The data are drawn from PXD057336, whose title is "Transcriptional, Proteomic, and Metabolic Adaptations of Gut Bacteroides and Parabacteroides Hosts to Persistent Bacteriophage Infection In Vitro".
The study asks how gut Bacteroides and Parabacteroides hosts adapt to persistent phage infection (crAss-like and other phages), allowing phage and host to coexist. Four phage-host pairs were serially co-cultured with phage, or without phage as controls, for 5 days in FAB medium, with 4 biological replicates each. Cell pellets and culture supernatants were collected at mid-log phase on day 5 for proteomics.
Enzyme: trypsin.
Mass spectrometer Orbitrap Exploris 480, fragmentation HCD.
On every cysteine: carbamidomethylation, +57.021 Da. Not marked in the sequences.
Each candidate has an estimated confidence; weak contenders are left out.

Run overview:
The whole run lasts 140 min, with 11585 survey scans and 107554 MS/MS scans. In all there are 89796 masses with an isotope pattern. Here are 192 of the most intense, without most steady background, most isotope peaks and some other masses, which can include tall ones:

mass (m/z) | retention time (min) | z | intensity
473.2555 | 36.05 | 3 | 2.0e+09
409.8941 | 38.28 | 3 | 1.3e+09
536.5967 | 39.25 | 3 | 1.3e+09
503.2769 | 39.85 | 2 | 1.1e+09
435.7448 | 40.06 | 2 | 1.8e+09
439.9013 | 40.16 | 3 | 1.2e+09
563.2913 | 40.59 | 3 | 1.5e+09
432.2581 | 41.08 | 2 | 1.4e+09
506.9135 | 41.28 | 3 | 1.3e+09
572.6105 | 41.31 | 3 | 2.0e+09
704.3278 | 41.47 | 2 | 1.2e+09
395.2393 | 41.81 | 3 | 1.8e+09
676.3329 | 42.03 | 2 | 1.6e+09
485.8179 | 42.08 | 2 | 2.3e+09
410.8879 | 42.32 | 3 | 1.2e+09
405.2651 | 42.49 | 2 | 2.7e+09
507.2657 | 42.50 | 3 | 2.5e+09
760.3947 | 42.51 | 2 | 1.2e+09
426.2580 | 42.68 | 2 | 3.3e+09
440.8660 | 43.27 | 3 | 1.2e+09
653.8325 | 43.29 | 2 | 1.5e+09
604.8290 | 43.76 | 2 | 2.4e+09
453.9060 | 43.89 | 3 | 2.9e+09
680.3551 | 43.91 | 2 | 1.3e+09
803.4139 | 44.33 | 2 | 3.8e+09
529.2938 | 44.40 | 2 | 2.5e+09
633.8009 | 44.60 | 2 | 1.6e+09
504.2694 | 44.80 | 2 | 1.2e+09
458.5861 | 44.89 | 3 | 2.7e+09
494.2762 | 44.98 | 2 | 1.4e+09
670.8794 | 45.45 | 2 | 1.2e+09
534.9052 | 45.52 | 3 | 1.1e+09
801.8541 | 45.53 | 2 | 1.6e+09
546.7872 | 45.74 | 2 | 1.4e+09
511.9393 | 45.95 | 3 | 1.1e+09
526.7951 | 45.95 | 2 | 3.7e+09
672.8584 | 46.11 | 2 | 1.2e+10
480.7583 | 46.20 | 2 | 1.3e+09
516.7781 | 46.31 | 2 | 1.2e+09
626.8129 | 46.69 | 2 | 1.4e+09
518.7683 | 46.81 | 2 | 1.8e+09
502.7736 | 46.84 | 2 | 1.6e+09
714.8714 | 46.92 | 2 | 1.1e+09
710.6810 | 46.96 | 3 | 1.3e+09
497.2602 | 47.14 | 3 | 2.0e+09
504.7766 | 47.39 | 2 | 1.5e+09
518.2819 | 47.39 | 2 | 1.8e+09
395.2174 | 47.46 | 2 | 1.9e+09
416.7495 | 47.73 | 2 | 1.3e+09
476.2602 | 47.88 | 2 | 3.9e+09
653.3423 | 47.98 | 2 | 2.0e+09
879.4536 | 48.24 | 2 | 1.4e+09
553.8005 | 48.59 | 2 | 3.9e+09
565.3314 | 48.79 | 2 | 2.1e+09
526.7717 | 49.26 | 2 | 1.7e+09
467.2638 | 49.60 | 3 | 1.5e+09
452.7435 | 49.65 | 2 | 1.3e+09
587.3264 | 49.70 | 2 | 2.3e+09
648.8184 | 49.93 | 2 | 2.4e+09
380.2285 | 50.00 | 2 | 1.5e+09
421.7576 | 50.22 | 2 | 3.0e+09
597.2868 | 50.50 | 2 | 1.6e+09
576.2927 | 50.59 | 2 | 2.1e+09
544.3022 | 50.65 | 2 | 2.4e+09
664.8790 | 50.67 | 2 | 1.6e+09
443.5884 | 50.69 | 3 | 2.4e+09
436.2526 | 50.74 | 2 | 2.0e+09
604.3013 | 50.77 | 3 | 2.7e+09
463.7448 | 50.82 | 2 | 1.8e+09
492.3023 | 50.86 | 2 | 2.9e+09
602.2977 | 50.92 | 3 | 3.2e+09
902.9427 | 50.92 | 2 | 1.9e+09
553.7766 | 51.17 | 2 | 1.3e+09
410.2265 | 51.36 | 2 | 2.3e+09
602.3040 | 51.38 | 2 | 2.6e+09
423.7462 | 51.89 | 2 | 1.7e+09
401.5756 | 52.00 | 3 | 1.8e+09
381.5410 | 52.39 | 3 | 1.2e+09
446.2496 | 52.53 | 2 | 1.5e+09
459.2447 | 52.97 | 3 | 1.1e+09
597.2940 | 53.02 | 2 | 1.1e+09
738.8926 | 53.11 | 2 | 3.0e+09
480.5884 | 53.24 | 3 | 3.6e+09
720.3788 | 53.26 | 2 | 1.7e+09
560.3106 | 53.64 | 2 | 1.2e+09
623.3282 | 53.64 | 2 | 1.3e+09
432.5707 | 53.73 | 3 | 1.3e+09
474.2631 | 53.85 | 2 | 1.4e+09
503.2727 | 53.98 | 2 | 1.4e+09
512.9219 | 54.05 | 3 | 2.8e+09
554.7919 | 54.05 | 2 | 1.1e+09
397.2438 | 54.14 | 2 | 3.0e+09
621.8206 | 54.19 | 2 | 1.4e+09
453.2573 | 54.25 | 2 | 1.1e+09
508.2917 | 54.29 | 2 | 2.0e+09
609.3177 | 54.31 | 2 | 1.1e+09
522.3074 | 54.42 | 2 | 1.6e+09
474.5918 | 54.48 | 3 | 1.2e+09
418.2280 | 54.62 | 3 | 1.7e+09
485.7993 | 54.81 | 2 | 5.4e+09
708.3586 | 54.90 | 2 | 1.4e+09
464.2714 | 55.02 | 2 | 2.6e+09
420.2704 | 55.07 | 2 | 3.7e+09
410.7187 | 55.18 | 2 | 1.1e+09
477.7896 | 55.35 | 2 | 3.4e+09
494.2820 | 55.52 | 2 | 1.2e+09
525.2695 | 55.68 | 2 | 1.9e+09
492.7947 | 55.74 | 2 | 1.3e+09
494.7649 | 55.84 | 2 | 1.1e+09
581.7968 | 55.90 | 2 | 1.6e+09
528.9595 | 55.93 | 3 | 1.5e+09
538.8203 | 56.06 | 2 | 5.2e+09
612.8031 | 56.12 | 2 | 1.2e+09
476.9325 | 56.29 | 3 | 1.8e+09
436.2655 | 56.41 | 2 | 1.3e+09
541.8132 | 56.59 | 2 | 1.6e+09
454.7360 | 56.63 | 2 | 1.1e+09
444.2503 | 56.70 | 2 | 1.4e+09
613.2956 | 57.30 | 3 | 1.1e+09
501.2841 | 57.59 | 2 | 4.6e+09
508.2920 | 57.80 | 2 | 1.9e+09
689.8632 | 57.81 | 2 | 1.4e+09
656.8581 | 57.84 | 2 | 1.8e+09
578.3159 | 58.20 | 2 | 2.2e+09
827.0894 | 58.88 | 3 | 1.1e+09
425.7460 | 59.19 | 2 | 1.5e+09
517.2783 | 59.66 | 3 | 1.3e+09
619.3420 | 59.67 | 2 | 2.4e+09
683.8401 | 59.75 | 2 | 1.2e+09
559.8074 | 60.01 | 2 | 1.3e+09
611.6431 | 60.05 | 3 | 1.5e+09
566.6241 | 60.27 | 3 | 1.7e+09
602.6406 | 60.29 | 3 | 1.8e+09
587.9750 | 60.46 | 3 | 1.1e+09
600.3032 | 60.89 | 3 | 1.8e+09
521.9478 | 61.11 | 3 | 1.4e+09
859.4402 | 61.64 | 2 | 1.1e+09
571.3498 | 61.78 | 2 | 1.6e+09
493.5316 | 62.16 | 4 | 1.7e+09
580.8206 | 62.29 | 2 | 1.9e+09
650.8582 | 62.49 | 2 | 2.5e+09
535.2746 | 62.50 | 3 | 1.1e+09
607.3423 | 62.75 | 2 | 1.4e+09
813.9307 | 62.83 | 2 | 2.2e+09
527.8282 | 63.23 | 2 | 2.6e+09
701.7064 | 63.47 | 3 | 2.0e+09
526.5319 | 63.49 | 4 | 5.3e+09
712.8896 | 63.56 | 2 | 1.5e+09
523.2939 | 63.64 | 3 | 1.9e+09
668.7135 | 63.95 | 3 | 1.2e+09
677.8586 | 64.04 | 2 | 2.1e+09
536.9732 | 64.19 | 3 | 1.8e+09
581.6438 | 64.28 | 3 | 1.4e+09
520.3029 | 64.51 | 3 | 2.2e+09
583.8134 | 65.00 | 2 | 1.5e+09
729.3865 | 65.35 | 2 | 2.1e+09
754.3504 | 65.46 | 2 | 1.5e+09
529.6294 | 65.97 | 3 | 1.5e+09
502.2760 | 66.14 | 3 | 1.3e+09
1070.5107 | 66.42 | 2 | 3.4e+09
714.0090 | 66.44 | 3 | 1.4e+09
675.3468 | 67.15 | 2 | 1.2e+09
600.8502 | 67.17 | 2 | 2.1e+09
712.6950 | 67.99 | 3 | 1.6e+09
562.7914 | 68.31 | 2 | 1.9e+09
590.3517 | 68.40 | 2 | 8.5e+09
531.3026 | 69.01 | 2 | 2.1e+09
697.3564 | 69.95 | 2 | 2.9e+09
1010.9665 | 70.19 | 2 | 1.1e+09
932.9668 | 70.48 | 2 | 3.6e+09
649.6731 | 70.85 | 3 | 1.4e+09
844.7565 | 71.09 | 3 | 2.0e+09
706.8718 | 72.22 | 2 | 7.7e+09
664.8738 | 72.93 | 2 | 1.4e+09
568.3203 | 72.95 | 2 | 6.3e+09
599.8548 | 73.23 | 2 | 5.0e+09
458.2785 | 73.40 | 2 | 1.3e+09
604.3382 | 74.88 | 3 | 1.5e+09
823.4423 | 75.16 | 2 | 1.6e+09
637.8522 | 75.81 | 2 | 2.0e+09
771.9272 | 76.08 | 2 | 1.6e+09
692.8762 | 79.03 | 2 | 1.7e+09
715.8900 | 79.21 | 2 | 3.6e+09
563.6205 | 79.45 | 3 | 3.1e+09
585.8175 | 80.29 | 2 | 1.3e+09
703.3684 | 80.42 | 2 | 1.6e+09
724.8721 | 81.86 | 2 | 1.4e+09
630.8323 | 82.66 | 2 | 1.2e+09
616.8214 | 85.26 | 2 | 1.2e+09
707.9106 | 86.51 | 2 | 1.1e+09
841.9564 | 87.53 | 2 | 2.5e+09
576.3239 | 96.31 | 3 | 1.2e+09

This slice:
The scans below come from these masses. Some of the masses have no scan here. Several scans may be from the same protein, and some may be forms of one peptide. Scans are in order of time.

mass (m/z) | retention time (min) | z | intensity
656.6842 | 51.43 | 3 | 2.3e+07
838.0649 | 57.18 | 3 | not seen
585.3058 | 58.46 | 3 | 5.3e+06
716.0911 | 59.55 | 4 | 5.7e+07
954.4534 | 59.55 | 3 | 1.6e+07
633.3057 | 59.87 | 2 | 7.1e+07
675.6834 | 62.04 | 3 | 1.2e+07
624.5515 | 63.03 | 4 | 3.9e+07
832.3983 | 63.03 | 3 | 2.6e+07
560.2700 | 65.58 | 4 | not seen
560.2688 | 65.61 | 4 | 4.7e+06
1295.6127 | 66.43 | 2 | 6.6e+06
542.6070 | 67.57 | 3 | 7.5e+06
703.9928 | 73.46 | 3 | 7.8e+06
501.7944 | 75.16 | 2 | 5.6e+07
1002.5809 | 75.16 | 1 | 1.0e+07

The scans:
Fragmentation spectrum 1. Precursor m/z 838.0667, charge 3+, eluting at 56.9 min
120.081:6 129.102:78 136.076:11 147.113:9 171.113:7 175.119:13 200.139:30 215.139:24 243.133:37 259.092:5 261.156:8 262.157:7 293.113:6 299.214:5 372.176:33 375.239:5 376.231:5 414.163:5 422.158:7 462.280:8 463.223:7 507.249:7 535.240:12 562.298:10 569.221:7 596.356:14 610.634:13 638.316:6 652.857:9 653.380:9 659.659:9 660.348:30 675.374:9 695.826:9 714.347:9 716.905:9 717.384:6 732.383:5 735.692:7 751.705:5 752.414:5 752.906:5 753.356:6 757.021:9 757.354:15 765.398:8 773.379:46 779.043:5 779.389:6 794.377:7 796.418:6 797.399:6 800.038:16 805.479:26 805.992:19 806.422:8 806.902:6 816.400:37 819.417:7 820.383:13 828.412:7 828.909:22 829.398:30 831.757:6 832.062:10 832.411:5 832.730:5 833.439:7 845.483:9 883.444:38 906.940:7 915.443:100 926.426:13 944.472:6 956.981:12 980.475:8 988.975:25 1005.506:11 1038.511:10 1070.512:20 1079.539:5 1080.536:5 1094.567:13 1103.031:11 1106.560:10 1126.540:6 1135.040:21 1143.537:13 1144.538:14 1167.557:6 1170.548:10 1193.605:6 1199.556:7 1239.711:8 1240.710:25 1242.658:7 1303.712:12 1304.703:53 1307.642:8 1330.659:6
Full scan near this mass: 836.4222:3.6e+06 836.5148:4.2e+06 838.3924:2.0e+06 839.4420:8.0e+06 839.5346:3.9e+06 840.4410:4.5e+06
Interpretation: IEEYFPVKDENTDRDPM[+15.9949]LQR selected as M+1 (85%)
Peaks accounted for:
* 120.08 = F immonium
* 136.08 = Y immonium
* 175.12 = y1
* 215.14 = a2
* 243.13 = b2
* 372.18 = b3
* 422.16 = internal-EEY
* 535.24 = b4
* 569.22 = internal-EEYF
* 596.36 = y5-CH4SO
* 660.35 = y5
* 695.83 = y11^2
* 757.02 = y18^3
* 757.35 = y18^3 M+1
* 800.04 = y19^3
* 816.40 = precursor-CH4SO^3
* 832.06 = precursor-NH3^3
* 883.44 = y15-CH4SO^2
* 906.94 = y15-NH3^2
* 915.44 = y15^2
* 926.43 = b15^2
* 956.98 = y16-CH4SO^2
* 980.48 = y16-NH3^2
* 988.98 = y16^2
* 1038.51 = y17-CH4SO^2
* 1070.51 = y17^2
* 1103.03 = y18-CH4SO^2
* 1135.04 = y18^2
* 1167.56 = y19-CH4SO^2
* 1199.56 = y19^2

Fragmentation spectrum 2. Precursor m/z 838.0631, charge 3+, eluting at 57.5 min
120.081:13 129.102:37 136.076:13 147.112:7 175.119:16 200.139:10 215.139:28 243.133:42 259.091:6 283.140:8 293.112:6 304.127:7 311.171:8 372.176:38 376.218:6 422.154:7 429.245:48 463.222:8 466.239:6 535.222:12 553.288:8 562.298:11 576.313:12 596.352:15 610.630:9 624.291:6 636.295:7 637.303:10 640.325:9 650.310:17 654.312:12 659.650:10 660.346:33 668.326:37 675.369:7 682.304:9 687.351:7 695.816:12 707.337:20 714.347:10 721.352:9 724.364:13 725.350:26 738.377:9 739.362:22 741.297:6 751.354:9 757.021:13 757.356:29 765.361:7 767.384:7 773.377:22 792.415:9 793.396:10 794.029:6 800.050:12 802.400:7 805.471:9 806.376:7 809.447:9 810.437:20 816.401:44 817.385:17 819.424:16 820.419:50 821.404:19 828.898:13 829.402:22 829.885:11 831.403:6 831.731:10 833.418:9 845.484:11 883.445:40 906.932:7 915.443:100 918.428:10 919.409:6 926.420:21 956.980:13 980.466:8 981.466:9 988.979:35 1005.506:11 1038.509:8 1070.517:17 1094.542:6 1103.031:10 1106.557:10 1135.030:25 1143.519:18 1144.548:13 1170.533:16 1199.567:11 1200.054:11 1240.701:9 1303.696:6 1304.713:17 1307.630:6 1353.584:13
Interpretation: IEEYFPVKDENTDRDPM[+15.9949]LQR selected as M+1 (95%)
Peaks accounted for:
* 120.08 = F immonium
* 136.08 = Y immonium
* 175.12 = y1
* 215.14 = a2
* 243.13 = b2
* 372.18 = b3
* 422.15 = internal-EEY
* 466.24 = y7^2
* 596.35 = y5-CH4SO
* 654.31 = a5
* 660.35 = y5
* 682.30 = b5
* 695.82 = y11^2
* 757.02 = y18^3
* 757.36 = y6-H2O
* 816.40 = precursor-CH4SO^3
* 817.39 = y13^2
* 831.73 = precursor-H2O^3
* 883.45 = y15-CH4SO^2
* 906.93 = y15-NH3^2
* 915.44 = y15^2
* 926.42 = b15^2
* 956.98 = y16-CH4SO^2
* 980.47 = y16-NH3^2
* 988.98 = y16^2
* 1038.51 = y17-CH4SO^2
* 1070.52 = y17^2
* 1103.03 = y18-CH4SO^2
* 1135.03 = y18^2
* 1199.57 = y19^2

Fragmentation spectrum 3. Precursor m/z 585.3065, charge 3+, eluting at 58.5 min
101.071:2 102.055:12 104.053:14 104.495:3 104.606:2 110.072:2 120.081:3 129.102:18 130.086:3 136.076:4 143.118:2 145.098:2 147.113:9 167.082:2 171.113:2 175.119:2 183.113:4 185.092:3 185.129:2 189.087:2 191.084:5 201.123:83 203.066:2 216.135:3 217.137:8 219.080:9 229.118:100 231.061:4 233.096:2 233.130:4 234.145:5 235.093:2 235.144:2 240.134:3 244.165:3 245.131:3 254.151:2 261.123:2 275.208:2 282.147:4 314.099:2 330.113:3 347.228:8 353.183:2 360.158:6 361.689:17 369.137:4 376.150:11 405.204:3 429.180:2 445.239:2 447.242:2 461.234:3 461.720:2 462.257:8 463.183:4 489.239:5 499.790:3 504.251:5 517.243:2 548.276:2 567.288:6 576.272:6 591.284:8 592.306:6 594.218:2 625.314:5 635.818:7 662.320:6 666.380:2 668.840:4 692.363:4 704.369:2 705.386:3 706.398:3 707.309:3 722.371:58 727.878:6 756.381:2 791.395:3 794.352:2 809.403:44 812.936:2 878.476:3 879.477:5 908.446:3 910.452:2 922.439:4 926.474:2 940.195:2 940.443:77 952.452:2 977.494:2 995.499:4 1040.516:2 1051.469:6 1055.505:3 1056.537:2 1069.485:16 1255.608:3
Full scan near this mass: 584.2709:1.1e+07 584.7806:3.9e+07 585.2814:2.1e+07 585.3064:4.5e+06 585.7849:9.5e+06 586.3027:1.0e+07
Interpretation: EGLALSKEEMDYLKK (90%)
Peaks accounted for:
* 102.06 = a1
* 104.05 = M immonium
* 129.10 = y1-H2O
* 130.09 = y1-NH3
* 136.08 = Y immonium
* 147.11 = y1
* 275.21 = y2
* 282.15 = b3-H2O
* 353.18 = b4-H2O
* 592.31 = y9^2
* 635.82 = y10^2
* 666.38 = y5
* 692.36 = y11^2
* 727.88 = y12^2
* 812.94 = y14^2
* 908.45 = y7-H2O
* 926.47 = y7
* 1055.51 = y8
Likely interfering peptide: VEMSPYDLSK [z=2] - b2 229.12, y2 234.15, y3 347.23, b3 360.16, y4 462.26, y5 625.31, b6 707.31, y6 722.37, y7 809.40, y8 940.44, y9 1069.49

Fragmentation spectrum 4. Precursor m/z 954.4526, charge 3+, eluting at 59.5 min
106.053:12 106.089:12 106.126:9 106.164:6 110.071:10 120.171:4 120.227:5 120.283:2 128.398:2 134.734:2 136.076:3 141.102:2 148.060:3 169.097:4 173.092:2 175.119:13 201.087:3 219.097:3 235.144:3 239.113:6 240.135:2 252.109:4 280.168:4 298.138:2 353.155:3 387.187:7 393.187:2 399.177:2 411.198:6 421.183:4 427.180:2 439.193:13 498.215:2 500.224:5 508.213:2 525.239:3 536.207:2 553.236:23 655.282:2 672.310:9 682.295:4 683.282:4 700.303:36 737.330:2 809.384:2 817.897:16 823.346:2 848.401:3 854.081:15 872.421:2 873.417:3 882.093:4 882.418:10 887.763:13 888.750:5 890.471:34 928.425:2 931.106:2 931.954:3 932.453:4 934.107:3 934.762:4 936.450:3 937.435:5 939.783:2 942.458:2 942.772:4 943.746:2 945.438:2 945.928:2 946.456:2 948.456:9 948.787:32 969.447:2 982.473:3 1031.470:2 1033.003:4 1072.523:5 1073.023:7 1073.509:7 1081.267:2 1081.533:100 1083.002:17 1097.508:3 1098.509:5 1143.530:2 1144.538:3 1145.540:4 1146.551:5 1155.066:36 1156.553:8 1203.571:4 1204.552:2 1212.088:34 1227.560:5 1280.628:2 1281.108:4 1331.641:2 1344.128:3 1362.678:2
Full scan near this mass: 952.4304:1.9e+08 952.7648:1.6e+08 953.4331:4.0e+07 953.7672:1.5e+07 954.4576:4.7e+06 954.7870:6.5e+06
Interpretation: AETHNFPTTVEPFNGASTGTGGEIRDR (90%)
Peaks accounted for:
* 110.07 = H immonium
* 173.09 = a2
* 175.12 = y1
* 201.09 = b2
* 239.11 = internal-TH
* 252.11 = internal-HN
* 280.17 = y4^2
* 353.16 = internal-THN
* 399.18 = b7^2
* 411.20 = a4
* 421.18 = b4-H2O
* 439.19 = b4
* 500.22 = b9^2
* 525.24 = a5
* 536.21 = b5-NH3
* 553.24 = b5
* 672.31 = a6
* 682.30 = b6-H2O
* 683.28 = b6-NH3
* 700.30 = b6
* 809.38 = y16-NH3^2
* 817.90 = y16^2
* 848.40 = b16-H2O^2
* 854.08 = y24^3
* 873.42 = y17-H2O^2
* 882.42 = y17^2
* 887.76 = y25^3
* 931.95 = y18^2
* 932.45 = y18^2 M+1
* 942.46 = y9-H2O
* 948.46 = precursor-H2O^3
* 948.79 = precursor-NH3^3
* 982.47 = y19^2
* 1033.00 = y20^2
* 1072.52 = y21-H2O^2
* 1073.02 = y21-NH3^2
* 1081.53 = y21^2
* 1098.51 = b10
* 1146.55 = y22-NH3^2
* 1155.07 = y22^2
* 1203.57 = y23-NH3^2
* 1212.09 = y23^2
* 1227.56 = b11
* 1280.63 = y24^2
* 1344.13 = b26^2

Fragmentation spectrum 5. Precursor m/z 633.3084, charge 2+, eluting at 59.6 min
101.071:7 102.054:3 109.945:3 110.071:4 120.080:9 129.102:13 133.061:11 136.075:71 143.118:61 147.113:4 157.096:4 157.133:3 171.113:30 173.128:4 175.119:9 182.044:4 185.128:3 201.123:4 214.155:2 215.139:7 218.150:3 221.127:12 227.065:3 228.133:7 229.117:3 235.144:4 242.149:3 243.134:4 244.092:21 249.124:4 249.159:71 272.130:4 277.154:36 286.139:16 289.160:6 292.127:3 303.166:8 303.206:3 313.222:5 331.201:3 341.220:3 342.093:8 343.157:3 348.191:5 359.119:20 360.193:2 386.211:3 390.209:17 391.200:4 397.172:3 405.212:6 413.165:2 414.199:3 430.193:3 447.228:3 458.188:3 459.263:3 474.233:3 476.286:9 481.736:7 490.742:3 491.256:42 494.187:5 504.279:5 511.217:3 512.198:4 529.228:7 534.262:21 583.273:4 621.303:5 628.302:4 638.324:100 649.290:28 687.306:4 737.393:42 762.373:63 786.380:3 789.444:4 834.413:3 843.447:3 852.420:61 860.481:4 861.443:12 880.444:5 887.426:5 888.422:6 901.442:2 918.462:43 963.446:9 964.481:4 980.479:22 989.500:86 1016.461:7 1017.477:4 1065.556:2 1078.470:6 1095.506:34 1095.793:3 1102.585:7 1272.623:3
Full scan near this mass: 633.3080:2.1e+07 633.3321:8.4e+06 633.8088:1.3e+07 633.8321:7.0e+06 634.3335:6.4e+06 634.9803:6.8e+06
Interpretation: GLDQDVFTTNR (99%)
Peaks accounted for:
* 101.07 = Q immonium
* 120.08 = F immonium
* 143.12 = a2
* 171.11 = b2
* 175.12 = y1
* 201.12 = internal-LD-CO
* 221.13 = internal-FT-CO
* 229.12 = internal-LD
* 244.09 = internal-DQ
* 249.12 = internal-FT
* 286.14 = b3
* 289.16 = y2
* 359.12 = internal-DQD
* 360.19 = y6-H2O^2
* 390.21 = y3
* 397.17 = b4-NH3
* 414.20 = b4
* 458.19 = internal-DQDV
* 474.23 = y4-NH3
* 481.74 = y8-H2O^2
* 490.74 = y8^2
* 491.26 = y4
* 511.22 = b5-H2O
* 512.20 = b5-NH3
* 529.23 = b5
* 621.30 = y5-NH3
* 638.32 = y5
* 737.39 = y6
* 834.41 = y7-H2O
* 852.42 = y7
* 963.45 = y8-NH3
* 980.48 = y8
* 1078.47 = y9-NH3
* 1095.51 = y9
Likely interfering peptide: YLAGVLDSNASR [z=2] - b2 277.15, b3 348.19, b4 405.21, y4 447.23, b5 504.28, y5 534.26, y6 649.29, y7 762.37, y8 861.44, y9 918.46, y10 989.50, y11 1102.59

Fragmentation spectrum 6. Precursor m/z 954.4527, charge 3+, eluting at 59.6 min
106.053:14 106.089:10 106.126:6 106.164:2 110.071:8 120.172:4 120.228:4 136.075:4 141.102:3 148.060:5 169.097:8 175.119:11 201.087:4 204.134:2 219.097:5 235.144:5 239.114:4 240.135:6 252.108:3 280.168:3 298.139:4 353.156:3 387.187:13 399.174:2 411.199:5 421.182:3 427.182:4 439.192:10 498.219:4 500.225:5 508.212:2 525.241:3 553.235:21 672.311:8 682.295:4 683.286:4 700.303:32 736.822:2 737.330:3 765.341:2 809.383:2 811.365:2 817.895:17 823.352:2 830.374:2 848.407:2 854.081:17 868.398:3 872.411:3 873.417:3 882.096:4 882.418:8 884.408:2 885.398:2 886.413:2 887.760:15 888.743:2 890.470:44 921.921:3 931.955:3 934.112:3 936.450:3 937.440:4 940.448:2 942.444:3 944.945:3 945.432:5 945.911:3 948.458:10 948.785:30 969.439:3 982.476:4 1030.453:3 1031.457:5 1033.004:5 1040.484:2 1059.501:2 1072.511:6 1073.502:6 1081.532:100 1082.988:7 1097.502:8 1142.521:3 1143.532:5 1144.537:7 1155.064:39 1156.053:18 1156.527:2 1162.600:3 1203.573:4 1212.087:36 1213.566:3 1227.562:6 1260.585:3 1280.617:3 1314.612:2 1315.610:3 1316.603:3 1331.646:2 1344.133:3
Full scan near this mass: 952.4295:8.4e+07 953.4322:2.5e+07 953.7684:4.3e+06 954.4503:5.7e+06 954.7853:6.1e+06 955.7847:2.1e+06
Same precursor as scan 4 and at about the same time. The peaks in common include scan 4's y19^2, y20^2, y21^2, y22^2, y23^2, y24^2, y24^3 and y25^3.
Interpretation: AETHNFPTTVEPFNGASTGTGGEIRDR (99%)
Peaks accounted for:
* 110.07 = H immonium
* 175.12 = y1
* 201.09 = b2
* 239.11 = internal-TH
* 252.11 = internal-HN
* 280.17 = y4^2
* 353.16 = internal-THN
* 399.17 = internal-HNF
* 411.20 = a4
* 421.18 = b4-H2O
* 439.19 = b4
* 500.23 = b9^2
* 525.24 = a5
* 553.24 = b5
* 672.31 = a6
* 682.30 = b6-H2O
* 683.29 = b6-NH3
* 700.30 = b6
* 809.38 = y16-NH3^2
* 817.90 = y16^2
* 854.08 = y24^3
* 873.42 = y17-H2O^2
* 882.42 = y17^2
* 887.76 = y25^3
* 931.96 = y18^2
* 942.44 = b18-H2O^2
* 948.46 = precursor-H2O^3
* 948.79 = precursor-NH3^3
* 982.48 = y19^2
* 1030.45 = b20^2
* 1033.00 = y20^2
* 1072.51 = y21-H2O^2
* 1081.53 = y21^2
* 1155.06 = y22^2
* 1203.57 = y23-NH3^2
* 1212.09 = y23^2
* 1227.56 = b11
* 1280.62 = y24^2
* 1344.13 = b26^2

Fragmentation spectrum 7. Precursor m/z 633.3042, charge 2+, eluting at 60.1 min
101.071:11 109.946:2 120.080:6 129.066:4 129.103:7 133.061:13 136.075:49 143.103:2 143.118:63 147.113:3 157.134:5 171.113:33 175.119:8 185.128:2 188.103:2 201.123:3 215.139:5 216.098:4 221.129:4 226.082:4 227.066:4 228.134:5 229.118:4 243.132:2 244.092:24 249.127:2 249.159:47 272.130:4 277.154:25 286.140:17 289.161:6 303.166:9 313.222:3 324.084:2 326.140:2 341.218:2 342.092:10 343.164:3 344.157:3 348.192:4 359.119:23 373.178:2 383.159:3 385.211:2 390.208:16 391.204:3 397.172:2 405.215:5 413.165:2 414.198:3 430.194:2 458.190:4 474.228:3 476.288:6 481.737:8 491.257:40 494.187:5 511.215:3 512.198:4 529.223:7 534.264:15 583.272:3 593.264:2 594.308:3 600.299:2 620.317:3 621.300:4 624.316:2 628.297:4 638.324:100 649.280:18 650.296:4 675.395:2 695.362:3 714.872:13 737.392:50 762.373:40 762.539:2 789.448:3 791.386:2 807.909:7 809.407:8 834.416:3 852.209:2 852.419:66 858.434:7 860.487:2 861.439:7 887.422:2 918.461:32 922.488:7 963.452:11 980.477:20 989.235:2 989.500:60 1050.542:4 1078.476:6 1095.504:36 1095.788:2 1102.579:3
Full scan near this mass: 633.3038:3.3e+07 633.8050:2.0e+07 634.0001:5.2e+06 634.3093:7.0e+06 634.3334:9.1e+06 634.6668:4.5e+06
Same precursor as scan 5 and at about the same time. Shared peaks include scan 5's y2, y3, y4, y5, y6, y7, y8 and y9.
Interpretation: GLDQDVFTTNR (90%)
Peaks accounted for:
* 101.07 = Q immonium
* 120.08 = F immonium
* 143.12 = a2
* 171.11 = b2
* 175.12 = y1
* 188.10 = internal-TN-CO
* 201.12 = internal-LD-CO
* 216.10 = internal-TN
* 229.12 = internal-LD
* 244.09 = internal-DQ
* 286.14 = b3
* 289.16 = y2
* 359.12 = internal-DQD
* 373.18 = y3-NH3
* 390.21 = y3
* 397.17 = b4-NH3
* 414.20 = b4
* 458.19 = internal-DQDV
* 474.23 = y4-NH3
* 481.74 = y8-H2O^2
* 491.26 = y4
* 511.22 = b5-H2O
* 512.20 = b5-NH3
* 529.22 = b5
* 600.30 = a6
* 620.32 = y5-H2O
* 621.30 = y5-NH3
* 628.30 = b6
* 638.32 = y5
* 737.39 = y6
* 834.42 = y7-H2O
* 852.42 = y7
* 963.45 = y8-NH3
* 980.48 = y8
* 1078.48 = y9-NH3
* 1095.50 = y9
Likely interfering peptide: YLAGVLDSNASR [z=2] - b2 277.15, b3 348.19, b4 405.22, y5 534.26, y7 762.37, y8 861.44, y9 918.46, y10 989.50, y11 1102.58

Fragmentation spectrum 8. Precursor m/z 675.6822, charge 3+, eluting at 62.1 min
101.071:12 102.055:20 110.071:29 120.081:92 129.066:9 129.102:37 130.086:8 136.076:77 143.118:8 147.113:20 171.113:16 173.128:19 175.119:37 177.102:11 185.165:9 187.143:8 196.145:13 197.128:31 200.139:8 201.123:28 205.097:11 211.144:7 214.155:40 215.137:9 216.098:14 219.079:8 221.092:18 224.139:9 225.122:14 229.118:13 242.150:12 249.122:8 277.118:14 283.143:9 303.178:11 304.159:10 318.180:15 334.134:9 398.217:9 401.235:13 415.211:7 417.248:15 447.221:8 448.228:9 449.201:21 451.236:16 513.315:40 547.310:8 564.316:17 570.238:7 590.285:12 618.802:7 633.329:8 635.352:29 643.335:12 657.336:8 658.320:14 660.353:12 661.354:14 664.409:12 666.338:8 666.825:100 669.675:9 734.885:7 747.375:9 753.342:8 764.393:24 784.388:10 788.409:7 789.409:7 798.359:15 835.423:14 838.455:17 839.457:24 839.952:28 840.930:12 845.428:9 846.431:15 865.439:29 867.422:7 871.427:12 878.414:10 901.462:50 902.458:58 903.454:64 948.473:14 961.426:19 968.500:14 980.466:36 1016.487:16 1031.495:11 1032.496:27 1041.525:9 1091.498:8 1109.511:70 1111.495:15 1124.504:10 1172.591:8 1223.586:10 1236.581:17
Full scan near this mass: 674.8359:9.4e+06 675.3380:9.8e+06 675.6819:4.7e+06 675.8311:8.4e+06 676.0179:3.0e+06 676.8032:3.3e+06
Interpretation: KPEPIVHIEDLEAYNEK selected as M+1 (35%)
Peaks accounted for:
* 102.06 = E immonium
* 110.07 = H immonium
* 129.10 = y1-H2O
* 130.09 = y1-NH3
* 136.08 = Y immonium
* 147.11 = y1
* 401.24 = b7^2
* 664.41 = b6
* 669.68 = precursor-NH3^3
* 753.34 = y6
* 835.42 = y14^2
* 948.47 = y16^2
* 1223.59 = y10

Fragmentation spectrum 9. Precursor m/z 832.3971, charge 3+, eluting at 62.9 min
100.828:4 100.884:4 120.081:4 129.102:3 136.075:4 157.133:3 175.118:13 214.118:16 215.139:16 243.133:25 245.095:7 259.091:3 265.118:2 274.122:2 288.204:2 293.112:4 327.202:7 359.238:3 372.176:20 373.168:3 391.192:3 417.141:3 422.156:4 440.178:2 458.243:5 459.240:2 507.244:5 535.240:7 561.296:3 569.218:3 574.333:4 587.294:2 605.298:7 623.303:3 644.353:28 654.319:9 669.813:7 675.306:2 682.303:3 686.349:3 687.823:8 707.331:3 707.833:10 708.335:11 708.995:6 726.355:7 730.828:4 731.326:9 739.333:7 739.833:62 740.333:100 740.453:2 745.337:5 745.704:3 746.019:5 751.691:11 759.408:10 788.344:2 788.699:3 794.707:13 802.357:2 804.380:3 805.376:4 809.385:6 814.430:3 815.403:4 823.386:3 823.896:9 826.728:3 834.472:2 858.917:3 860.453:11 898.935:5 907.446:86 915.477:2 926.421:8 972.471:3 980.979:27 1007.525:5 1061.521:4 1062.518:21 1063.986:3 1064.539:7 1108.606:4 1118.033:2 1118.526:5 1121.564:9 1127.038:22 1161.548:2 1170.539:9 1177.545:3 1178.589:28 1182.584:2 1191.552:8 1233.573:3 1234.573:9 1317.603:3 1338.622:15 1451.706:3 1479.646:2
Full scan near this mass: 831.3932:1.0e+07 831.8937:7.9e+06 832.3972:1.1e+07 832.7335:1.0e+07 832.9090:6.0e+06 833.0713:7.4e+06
Interpretation: IEEYFPVKDENTDRDPMLQR (99%)
Peaks accounted for:
* 120.08 = F immonium
* 136.08 = Y immonium
* 175.12 = y1
* 215.14 = a2
* 243.13 = b2
* 259.09 = internal-EE
* 265.12 = internal-EY-CO
* 293.11 = internal-EY
* 372.18 = b3
* 373.17 = internal-KDE
* 422.16 = internal-EEY
* 440.18 = internal-EYF
* 458.24 = y7^2
* 507.24 = y8-NH3^2
* 535.24 = b4
* 623.30 = y10^2
* 644.35 = y5
* 682.30 = b5
* 687.82 = y11^2
* 745.34 = y12^2
* 751.69 = y18^3
* 794.71 = y19^3
* 809.39 = y13^2
* 826.73 = precursor-NH3^3
* 858.92 = y14^2
* 898.94 = y15-NH3^2
* 907.45 = y15^2
* 915.48 = y7
* 926.42 = b15^2
* 972.47 = y16-NH3^2
* 980.98 = y16^2
* 1062.52 = y17^2
* 1118.03 = y18-H2O^2
* 1118.53 = y18-NH3^2
* 1127.04 = y18^2
* 1191.55 = y19^2
* 1233.57 = b10-NH3
Likely interfering peptide: VNLCGGGFTGQSQALR [z=2] - b2 214.12, y2 288.20, b3 327.20, y3 359.24, y5 574.33, y7 759.41, y8 860.45, y9 1007.53, y10 1064.54, y11 1121.56, y12 1178.59, y13 1338.62, y14 1451.71

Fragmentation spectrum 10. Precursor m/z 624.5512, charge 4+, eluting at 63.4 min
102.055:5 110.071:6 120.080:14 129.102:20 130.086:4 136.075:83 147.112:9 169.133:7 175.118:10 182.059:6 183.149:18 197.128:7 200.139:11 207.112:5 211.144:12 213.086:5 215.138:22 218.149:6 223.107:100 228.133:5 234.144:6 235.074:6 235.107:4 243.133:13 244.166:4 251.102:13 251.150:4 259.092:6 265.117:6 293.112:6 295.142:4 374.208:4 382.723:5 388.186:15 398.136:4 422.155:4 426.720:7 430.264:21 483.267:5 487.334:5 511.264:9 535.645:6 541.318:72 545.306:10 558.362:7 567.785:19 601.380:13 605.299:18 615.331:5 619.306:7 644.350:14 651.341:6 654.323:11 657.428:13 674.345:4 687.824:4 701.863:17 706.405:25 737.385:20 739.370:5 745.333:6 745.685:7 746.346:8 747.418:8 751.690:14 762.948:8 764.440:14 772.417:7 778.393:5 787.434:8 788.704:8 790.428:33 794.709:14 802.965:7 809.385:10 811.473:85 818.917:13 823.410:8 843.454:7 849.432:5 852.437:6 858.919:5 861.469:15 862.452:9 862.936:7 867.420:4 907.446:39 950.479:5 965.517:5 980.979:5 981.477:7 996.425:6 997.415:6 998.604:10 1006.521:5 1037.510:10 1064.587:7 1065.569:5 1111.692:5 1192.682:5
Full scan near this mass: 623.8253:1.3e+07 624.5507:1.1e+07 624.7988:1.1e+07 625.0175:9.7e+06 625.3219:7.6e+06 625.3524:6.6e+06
Same neutral mass as scan 9, at another charge and at about the same time. Recurring here: scan 9's y11^2, y12^2, y13^2, y14^2, y15^2, y16^2, y18^3 and y19^3.
Interpretation: IEEYFPVKDENTDRDPMLQR (99%)
Peaks accounted for:
* 102.06 = E immonium
* 120.08 = F immonium
* 136.08 = Y immonium
* 175.12 = y1
* 215.14 = a2
* 243.13 = b2
* 422.16 = internal-EEY
* 605.30 = y15^3
* 644.35 = y5
* 654.32 = y16^3
* 687.82 = y11^2
* 745.33 = y12^2
* 751.69 = y18^3
* 794.71 = y19^3
* 809.39 = y13^2
* 858.92 = y14^2
* 907.45 = y15^2
* 980.98 = y16^2
* 981.48 = y16^2 M+1
* 1006.52 = b8

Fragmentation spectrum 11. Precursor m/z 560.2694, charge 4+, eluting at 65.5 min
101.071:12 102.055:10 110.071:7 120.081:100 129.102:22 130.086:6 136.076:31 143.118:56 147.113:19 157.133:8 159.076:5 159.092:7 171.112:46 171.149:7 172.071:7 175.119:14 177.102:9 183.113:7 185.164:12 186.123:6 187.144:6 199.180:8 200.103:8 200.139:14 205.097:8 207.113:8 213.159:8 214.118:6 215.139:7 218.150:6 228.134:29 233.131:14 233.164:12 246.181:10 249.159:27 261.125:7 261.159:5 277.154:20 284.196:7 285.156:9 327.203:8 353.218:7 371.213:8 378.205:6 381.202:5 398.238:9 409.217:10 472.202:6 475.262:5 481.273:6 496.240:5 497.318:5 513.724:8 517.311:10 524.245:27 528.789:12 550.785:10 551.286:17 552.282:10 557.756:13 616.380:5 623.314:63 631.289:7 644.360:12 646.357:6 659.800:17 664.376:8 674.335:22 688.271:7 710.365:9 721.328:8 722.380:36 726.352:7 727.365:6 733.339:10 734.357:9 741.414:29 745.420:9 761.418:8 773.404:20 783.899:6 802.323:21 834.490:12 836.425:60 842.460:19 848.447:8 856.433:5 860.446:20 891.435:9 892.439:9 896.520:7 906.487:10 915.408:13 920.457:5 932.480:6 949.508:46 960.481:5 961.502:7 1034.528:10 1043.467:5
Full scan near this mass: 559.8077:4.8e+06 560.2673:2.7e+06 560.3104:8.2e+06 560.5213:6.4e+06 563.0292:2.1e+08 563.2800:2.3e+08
Interpretation: KLTDSEVFGFAQINSEHCR (99%)
Peaks accounted for:
* 101.07 = Q immonium
* 102.06 = E immonium
* 110.07 = H immonium
* 120.08 = F immonium
* 175.12 = y1
* 513.72 = y8-NH3^2
* 557.76 = y9^2
* 631.29 = y10^2
* 659.80 = y11^2
* 674.34 = b6
* 710.37 = b13-NH3^2
* 733.34 = y12^2
* 773.40 = b7
* 802.32 = y6
* 915.41 = y7
* 1043.47 = y8

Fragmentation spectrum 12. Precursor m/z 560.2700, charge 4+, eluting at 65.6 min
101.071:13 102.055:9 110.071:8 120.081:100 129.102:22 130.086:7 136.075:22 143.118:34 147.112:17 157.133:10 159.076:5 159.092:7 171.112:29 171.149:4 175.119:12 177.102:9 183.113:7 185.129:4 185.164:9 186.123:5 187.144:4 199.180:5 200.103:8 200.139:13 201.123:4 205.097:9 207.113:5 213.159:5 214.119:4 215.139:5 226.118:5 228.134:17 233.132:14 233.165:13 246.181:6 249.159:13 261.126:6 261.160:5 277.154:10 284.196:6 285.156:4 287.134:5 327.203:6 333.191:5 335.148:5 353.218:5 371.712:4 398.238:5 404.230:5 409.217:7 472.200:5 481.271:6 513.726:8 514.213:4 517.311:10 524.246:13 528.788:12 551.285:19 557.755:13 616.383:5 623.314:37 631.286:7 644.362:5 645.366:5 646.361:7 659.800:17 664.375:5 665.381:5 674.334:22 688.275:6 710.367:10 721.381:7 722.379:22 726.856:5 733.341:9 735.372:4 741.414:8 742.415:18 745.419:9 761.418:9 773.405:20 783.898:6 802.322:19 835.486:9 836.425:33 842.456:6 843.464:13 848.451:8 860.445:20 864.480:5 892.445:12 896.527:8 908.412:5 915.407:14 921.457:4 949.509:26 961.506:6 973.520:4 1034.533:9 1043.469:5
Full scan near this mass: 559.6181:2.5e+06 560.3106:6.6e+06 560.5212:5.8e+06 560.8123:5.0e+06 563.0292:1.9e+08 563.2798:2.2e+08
The same precursor as scan 11 and at about the same time. Recurring here: scan 11's y1, y6, y7, y8, y9^2, y10^2, y11^2 and y12^2.
Interpretation: KLTDSEVFGFAQINSEHCR (99%)
Peaks accounted for:
* 101.07 = Q immonium
* 102.06 = E immonium
* 110.07 = H immonium
* 120.08 = F immonium
* 175.12 = y1
* 335.15 = y2
* 472.20 = y3
* 513.73 = y8-NH3^2
* 557.76 = y9^2
* 631.29 = y10^2
* 659.80 = y11^2
* 674.33 = b6
* 688.28 = y5
* 710.37 = b13-NH3^2
* 733.34 = y12^2
* 773.41 = b7
* 802.32 = y6
* 915.41 = y7
* 1043.47 = y8

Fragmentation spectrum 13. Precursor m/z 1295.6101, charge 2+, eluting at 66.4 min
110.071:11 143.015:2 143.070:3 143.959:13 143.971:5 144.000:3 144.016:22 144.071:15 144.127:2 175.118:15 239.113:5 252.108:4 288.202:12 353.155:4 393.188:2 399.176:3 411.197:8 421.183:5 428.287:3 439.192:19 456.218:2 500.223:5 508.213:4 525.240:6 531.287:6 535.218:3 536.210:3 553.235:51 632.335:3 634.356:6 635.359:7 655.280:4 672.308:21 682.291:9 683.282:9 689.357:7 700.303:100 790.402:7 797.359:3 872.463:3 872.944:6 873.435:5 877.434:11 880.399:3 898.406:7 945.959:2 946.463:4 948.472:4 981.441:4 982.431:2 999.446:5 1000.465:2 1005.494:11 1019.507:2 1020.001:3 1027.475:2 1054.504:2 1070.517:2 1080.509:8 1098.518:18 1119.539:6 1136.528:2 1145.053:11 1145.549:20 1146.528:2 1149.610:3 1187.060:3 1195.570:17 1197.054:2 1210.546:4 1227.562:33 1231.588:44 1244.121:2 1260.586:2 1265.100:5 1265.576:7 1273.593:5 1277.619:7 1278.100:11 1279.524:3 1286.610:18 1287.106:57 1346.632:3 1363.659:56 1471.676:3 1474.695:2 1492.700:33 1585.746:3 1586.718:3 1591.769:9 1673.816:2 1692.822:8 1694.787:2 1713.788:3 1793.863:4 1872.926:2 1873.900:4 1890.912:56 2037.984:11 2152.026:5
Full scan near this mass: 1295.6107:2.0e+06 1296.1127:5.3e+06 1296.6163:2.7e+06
Relative to scan 4, this peptide measures about 271.13 Da lighter. Shared peaks include scan 4's b4, b5, b6, b10, b11 and y1. Shifted by that mass, divided by the ion's charge: that scan's y21^2 to 945.96 (y19^2 here), y24^2 to 1145.05 (y22^2 here).
Interpretation: AETHNFPTTVEPFNGASTGTGGEIR (99%)
Peaks accounted for:
* 110.07 = H immonium
* 175.12 = y1
* 239.11 = internal-TH
* 252.11 = internal-HN
* 288.20 = y2
* 353.16 = internal-THN
* 399.18 = internal-HNF
* 411.20 = a4
* 421.18 = b4-H2O
* 439.19 = b4
* 500.22 = internal-THNF
* 525.24 = a5
* 531.29 = y5
* 536.21 = b5-NH3
* 553.24 = b5
* 632.34 = y6
* 672.31 = a6
* 682.29 = b6-H2O
* 683.28 = b6-NH3
* 689.36 = y7
* 700.30 = b6
* 790.40 = y8
* 797.36 = b7
* 877.43 = y9
* 880.40 = b8-H2O
* 898.41 = b8
* 945.96 = y19^2
* 946.46 = y19^2 M+1
* 948.47 = y10
* 981.44 = b9-H2O
* 982.43 = b9-NH3
* 999.45 = b9
* 1005.49 = y11
* 1070.52 = a10
* 1080.51 = b10-H2O
* 1098.52 = b10
* 1119.54 = y12
* 1136.53 = y22-NH3^2
* 1145.05 = y22^2
* 1145.55 = y22^2 M+1
* 1187.06 = y23-NH3^2
* 1195.57 = y23^2
* 1227.56 = b11
* 1286.61 = precursor-H2O^2
* 1287.11 = precursor-NH3^2
* 1346.63 = y14-NH3
* 1363.66 = y14
* 1471.68 = b13
* 1474.70 = y15-H2O
* 1492.70 = y15
* 1591.77 = y16
* 1692.82 = y17
* 1713.79 = b16
* 1793.86 = y18
* 1873.90 = y19-NH3
* 1890.91 = y19
* 2037.98 = y20
* 2152.03 = y21

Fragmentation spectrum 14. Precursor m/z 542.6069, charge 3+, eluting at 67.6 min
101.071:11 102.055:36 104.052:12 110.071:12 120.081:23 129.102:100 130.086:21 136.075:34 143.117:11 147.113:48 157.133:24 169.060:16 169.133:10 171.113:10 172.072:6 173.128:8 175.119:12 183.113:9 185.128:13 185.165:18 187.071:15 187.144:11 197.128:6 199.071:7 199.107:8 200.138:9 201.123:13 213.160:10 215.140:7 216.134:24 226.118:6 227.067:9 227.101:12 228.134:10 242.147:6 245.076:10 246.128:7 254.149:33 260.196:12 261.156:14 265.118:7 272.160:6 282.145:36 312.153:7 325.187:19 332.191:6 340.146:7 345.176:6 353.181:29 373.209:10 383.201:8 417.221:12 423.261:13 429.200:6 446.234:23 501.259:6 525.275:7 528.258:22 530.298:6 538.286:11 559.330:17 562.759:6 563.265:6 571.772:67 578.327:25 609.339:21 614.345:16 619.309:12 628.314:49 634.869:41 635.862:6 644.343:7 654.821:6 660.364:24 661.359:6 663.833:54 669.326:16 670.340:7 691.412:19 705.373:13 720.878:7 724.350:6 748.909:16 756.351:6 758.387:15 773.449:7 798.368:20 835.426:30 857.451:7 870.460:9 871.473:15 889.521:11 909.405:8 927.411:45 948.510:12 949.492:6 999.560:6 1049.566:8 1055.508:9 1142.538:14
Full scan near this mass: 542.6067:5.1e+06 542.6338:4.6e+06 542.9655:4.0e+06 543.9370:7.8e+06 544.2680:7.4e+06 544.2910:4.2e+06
Against scan 3, the neutral mass is about 128.10 Da lighter. Shared peaks include scan 3's y1. Moved by the same mass, divided by the ion's charge: that scan's y5 to 538.29 (y4 here), y7 to 798.37 (y6 here), y8 to 927.41 (y7 here), y9^2 to 528.26 (y8^2 here), y10^2 to 571.77 (y9^2 here).
Interpretation: EGLALSKEEMDYLK (99%)
Peaks accounted for:
* 102.06 = a1
* 104.05 = M immonium
* 129.10 = y1-H2O
* 130.09 = y1-NH3
* 136.08 = Y immonium
* 147.11 = y1
* 169.06 = b2-H2O
* 187.07 = b2
* 242.15 = internal-GLA
* 260.20 = y2
* 272.16 = a3
* 282.15 = b3-H2O
* 345.18 = internal-SKE
* 353.18 = b4-H2O
* 423.26 = y3
* 528.26 = y8^2
* 538.29 = y4
* 563.27 = y9-NH3^2
* 571.77 = y9^2
* 619.31 = y10-H2O^2
* 628.31 = y10^2
* 663.83 = y11^2
* 669.33 = y5
* 798.37 = y6
* 909.41 = y7-H2O
* 927.41 = y7
* 1055.51 = y8
* 1142.54 = y9
Likely interfering peptide: EDILRPELTLNANK [z=3] - b2 245.08, y2 261.16, y3 332.19, y4 446.23, y6 660.36, y7 773.45

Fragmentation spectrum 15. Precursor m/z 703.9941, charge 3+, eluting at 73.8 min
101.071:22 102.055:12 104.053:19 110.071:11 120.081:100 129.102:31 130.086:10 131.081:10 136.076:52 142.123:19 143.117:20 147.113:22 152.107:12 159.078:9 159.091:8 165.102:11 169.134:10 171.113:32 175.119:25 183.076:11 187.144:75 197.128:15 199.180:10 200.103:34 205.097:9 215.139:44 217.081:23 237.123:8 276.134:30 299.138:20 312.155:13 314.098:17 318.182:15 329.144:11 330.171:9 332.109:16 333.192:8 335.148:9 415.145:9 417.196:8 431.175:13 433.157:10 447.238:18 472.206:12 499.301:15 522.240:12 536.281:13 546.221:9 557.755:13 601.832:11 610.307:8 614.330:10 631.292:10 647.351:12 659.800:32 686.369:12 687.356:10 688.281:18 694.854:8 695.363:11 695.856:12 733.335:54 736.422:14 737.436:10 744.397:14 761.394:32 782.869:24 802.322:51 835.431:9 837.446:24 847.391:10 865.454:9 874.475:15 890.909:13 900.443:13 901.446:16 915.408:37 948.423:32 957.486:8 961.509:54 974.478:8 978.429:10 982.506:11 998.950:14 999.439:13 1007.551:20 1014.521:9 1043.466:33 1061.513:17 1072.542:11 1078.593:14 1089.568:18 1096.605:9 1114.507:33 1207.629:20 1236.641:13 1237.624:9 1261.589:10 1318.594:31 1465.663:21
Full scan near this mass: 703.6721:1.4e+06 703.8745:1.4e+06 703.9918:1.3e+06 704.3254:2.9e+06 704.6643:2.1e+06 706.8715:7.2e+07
Compared with scan 11, the neutral mass is about 128.09 Da lighter. The peaks in common include scan 11's y1, y6, y7, y8, y9^2, y10^2, y11^2 and y12^2.
Interpretation: LTDSEVFGFAQINSEHCR (99%)
Peaks accounted for:
* 101.07 = Q immonium
* 102.06 = E immonium
* 110.07 = H immonium
* 120.08 = F immonium
* 175.12 = y1
* 187.14 = a2
* 197.13 = b2-H2O
* 200.10 = internal-AQ
* 205.10 = internal-FG
* 215.14 = b2
* 217.08 = internal-TD
* 276.13 = internal-GFA
* 312.16 = b3-H2O
* 314.10 = internal-DSE-H2O
* 330.17 = b3
* 332.11 = internal-DSE
* 335.15 = y2
* 417.20 = b4
* 431.18 = internal-DSEV
* 433.16 = internal-TDSE
* 472.21 = y3
* 522.24 = y8^2
* 557.76 = y9^2
* 631.29 = y10^2
* 659.80 = y11^2
* 688.28 = y5
* 733.34 = y12^2
* 782.87 = y13^2
* 802.32 = y6
* 847.39 = y14^2
* 890.91 = y15^2
* 915.41 = y7
* 948.42 = y16^2
* 998.95 = y17^2
* 1043.47 = y8
* 1114.51 = y9
* 1261.59 = y10
* 1318.59 = y11
* 1465.66 = y12

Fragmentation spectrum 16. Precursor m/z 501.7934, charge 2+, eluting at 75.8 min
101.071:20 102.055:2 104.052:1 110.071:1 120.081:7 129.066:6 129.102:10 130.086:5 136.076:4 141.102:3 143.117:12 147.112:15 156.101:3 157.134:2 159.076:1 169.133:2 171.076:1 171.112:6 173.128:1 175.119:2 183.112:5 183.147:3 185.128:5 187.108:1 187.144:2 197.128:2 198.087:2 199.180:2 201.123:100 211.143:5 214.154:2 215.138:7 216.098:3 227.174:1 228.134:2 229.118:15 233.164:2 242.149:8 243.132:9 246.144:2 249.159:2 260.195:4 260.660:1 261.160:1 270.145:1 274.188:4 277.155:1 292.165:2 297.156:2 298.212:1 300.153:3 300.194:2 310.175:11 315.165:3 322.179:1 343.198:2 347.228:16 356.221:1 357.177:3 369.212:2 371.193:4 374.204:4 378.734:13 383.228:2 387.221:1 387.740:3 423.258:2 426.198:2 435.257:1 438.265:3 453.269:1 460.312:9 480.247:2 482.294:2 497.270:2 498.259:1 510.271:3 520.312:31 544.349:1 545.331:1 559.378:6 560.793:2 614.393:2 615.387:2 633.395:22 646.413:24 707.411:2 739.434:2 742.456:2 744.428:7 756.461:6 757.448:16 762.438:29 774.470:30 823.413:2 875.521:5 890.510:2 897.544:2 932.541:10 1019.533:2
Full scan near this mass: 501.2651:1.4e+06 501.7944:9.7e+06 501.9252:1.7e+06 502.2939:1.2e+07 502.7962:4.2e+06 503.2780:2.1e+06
Interpretation: DIQSVISLK (99%)
Peaks accounted for:
* 101.07 = Q immonium
* 129.10 = y1-H2O
* 130.09 = y1-NH3
* 147.11 = y1
* 187.11 = internal-SV
* 198.09 = internal-QS-H2O
* 201.12 = a2
* 214.15 = internal-IQ-CO
* 216.10 = internal-QS
* 229.12 = b2
* 242.15 = internal-IQ
* 260.20 = y2
* 297.16 = internal-QSV-H2O
* 300.19 = internal-SVI
* 315.17 = internal-QSV
* 347.23 = y3
* 357.18 = b3
* 378.73 = y7-H2O^2
* 387.22 = internal-SVIS
* 387.74 = y7^2
* 426.20 = b4-H2O
* 460.31 = y4
* 559.38 = y5
* 646.41 = y6
* 756.46 = y7-H2O
* 757.45 = y7-NH3
* 774.47 = y7

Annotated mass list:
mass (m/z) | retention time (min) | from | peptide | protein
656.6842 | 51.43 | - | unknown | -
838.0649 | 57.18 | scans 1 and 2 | IEEYFPVKDENTDRDPM[+15.9949]LQR selected as M+1 | purL
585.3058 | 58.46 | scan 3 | EGLALSKEEMDYLKK | purL
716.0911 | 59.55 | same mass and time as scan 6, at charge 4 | AETHNFPTTVEPFNGASTGTGGEIRDR | purL
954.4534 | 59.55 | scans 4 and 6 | AETHNFPTTVEPFNGASTGTGGEIRDR | purL
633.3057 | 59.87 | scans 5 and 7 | GLDQDVFTTNR | purL
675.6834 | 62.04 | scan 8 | KPEPIVHIEDLEAYNEK selected as M+1 (only a guess) | purL, if the peptide is right
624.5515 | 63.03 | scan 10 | IEEYFPVKDENTDRDPMLQR | purL
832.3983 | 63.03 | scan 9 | IEEYFPVKDENTDRDPMLQR | purL
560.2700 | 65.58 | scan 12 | KLTDSEVFGFAQINSEHCR | purL
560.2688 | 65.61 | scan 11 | KLTDSEVFGFAQINSEHCR | purL
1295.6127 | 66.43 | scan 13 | AETHNFPTTVEPFNGASTGTGGEIR | purL
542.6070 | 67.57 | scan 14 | EGLALSKEEMDYLK | purL
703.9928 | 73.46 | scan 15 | LTDSEVFGFAQINSEHCR | purL
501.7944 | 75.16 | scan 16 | DIQSVISLK | purL
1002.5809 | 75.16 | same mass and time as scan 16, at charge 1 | DIQSVISLK | purL

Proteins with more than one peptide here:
- Scans 1, 2, 3, 4, 5, 6, 7, 9, 10, 11, 12, 13, 14, 15 and 16: 9 peptides of Phosphoribosylformylglycinamidine synthase (purL, A0AAQ0RRG0, Bacteroides intestinalis). These scans cover residues 78-97, 101-111, 129-143, 151-169 and 237-272 of its 1234 residues. Scan 8 may belong here too.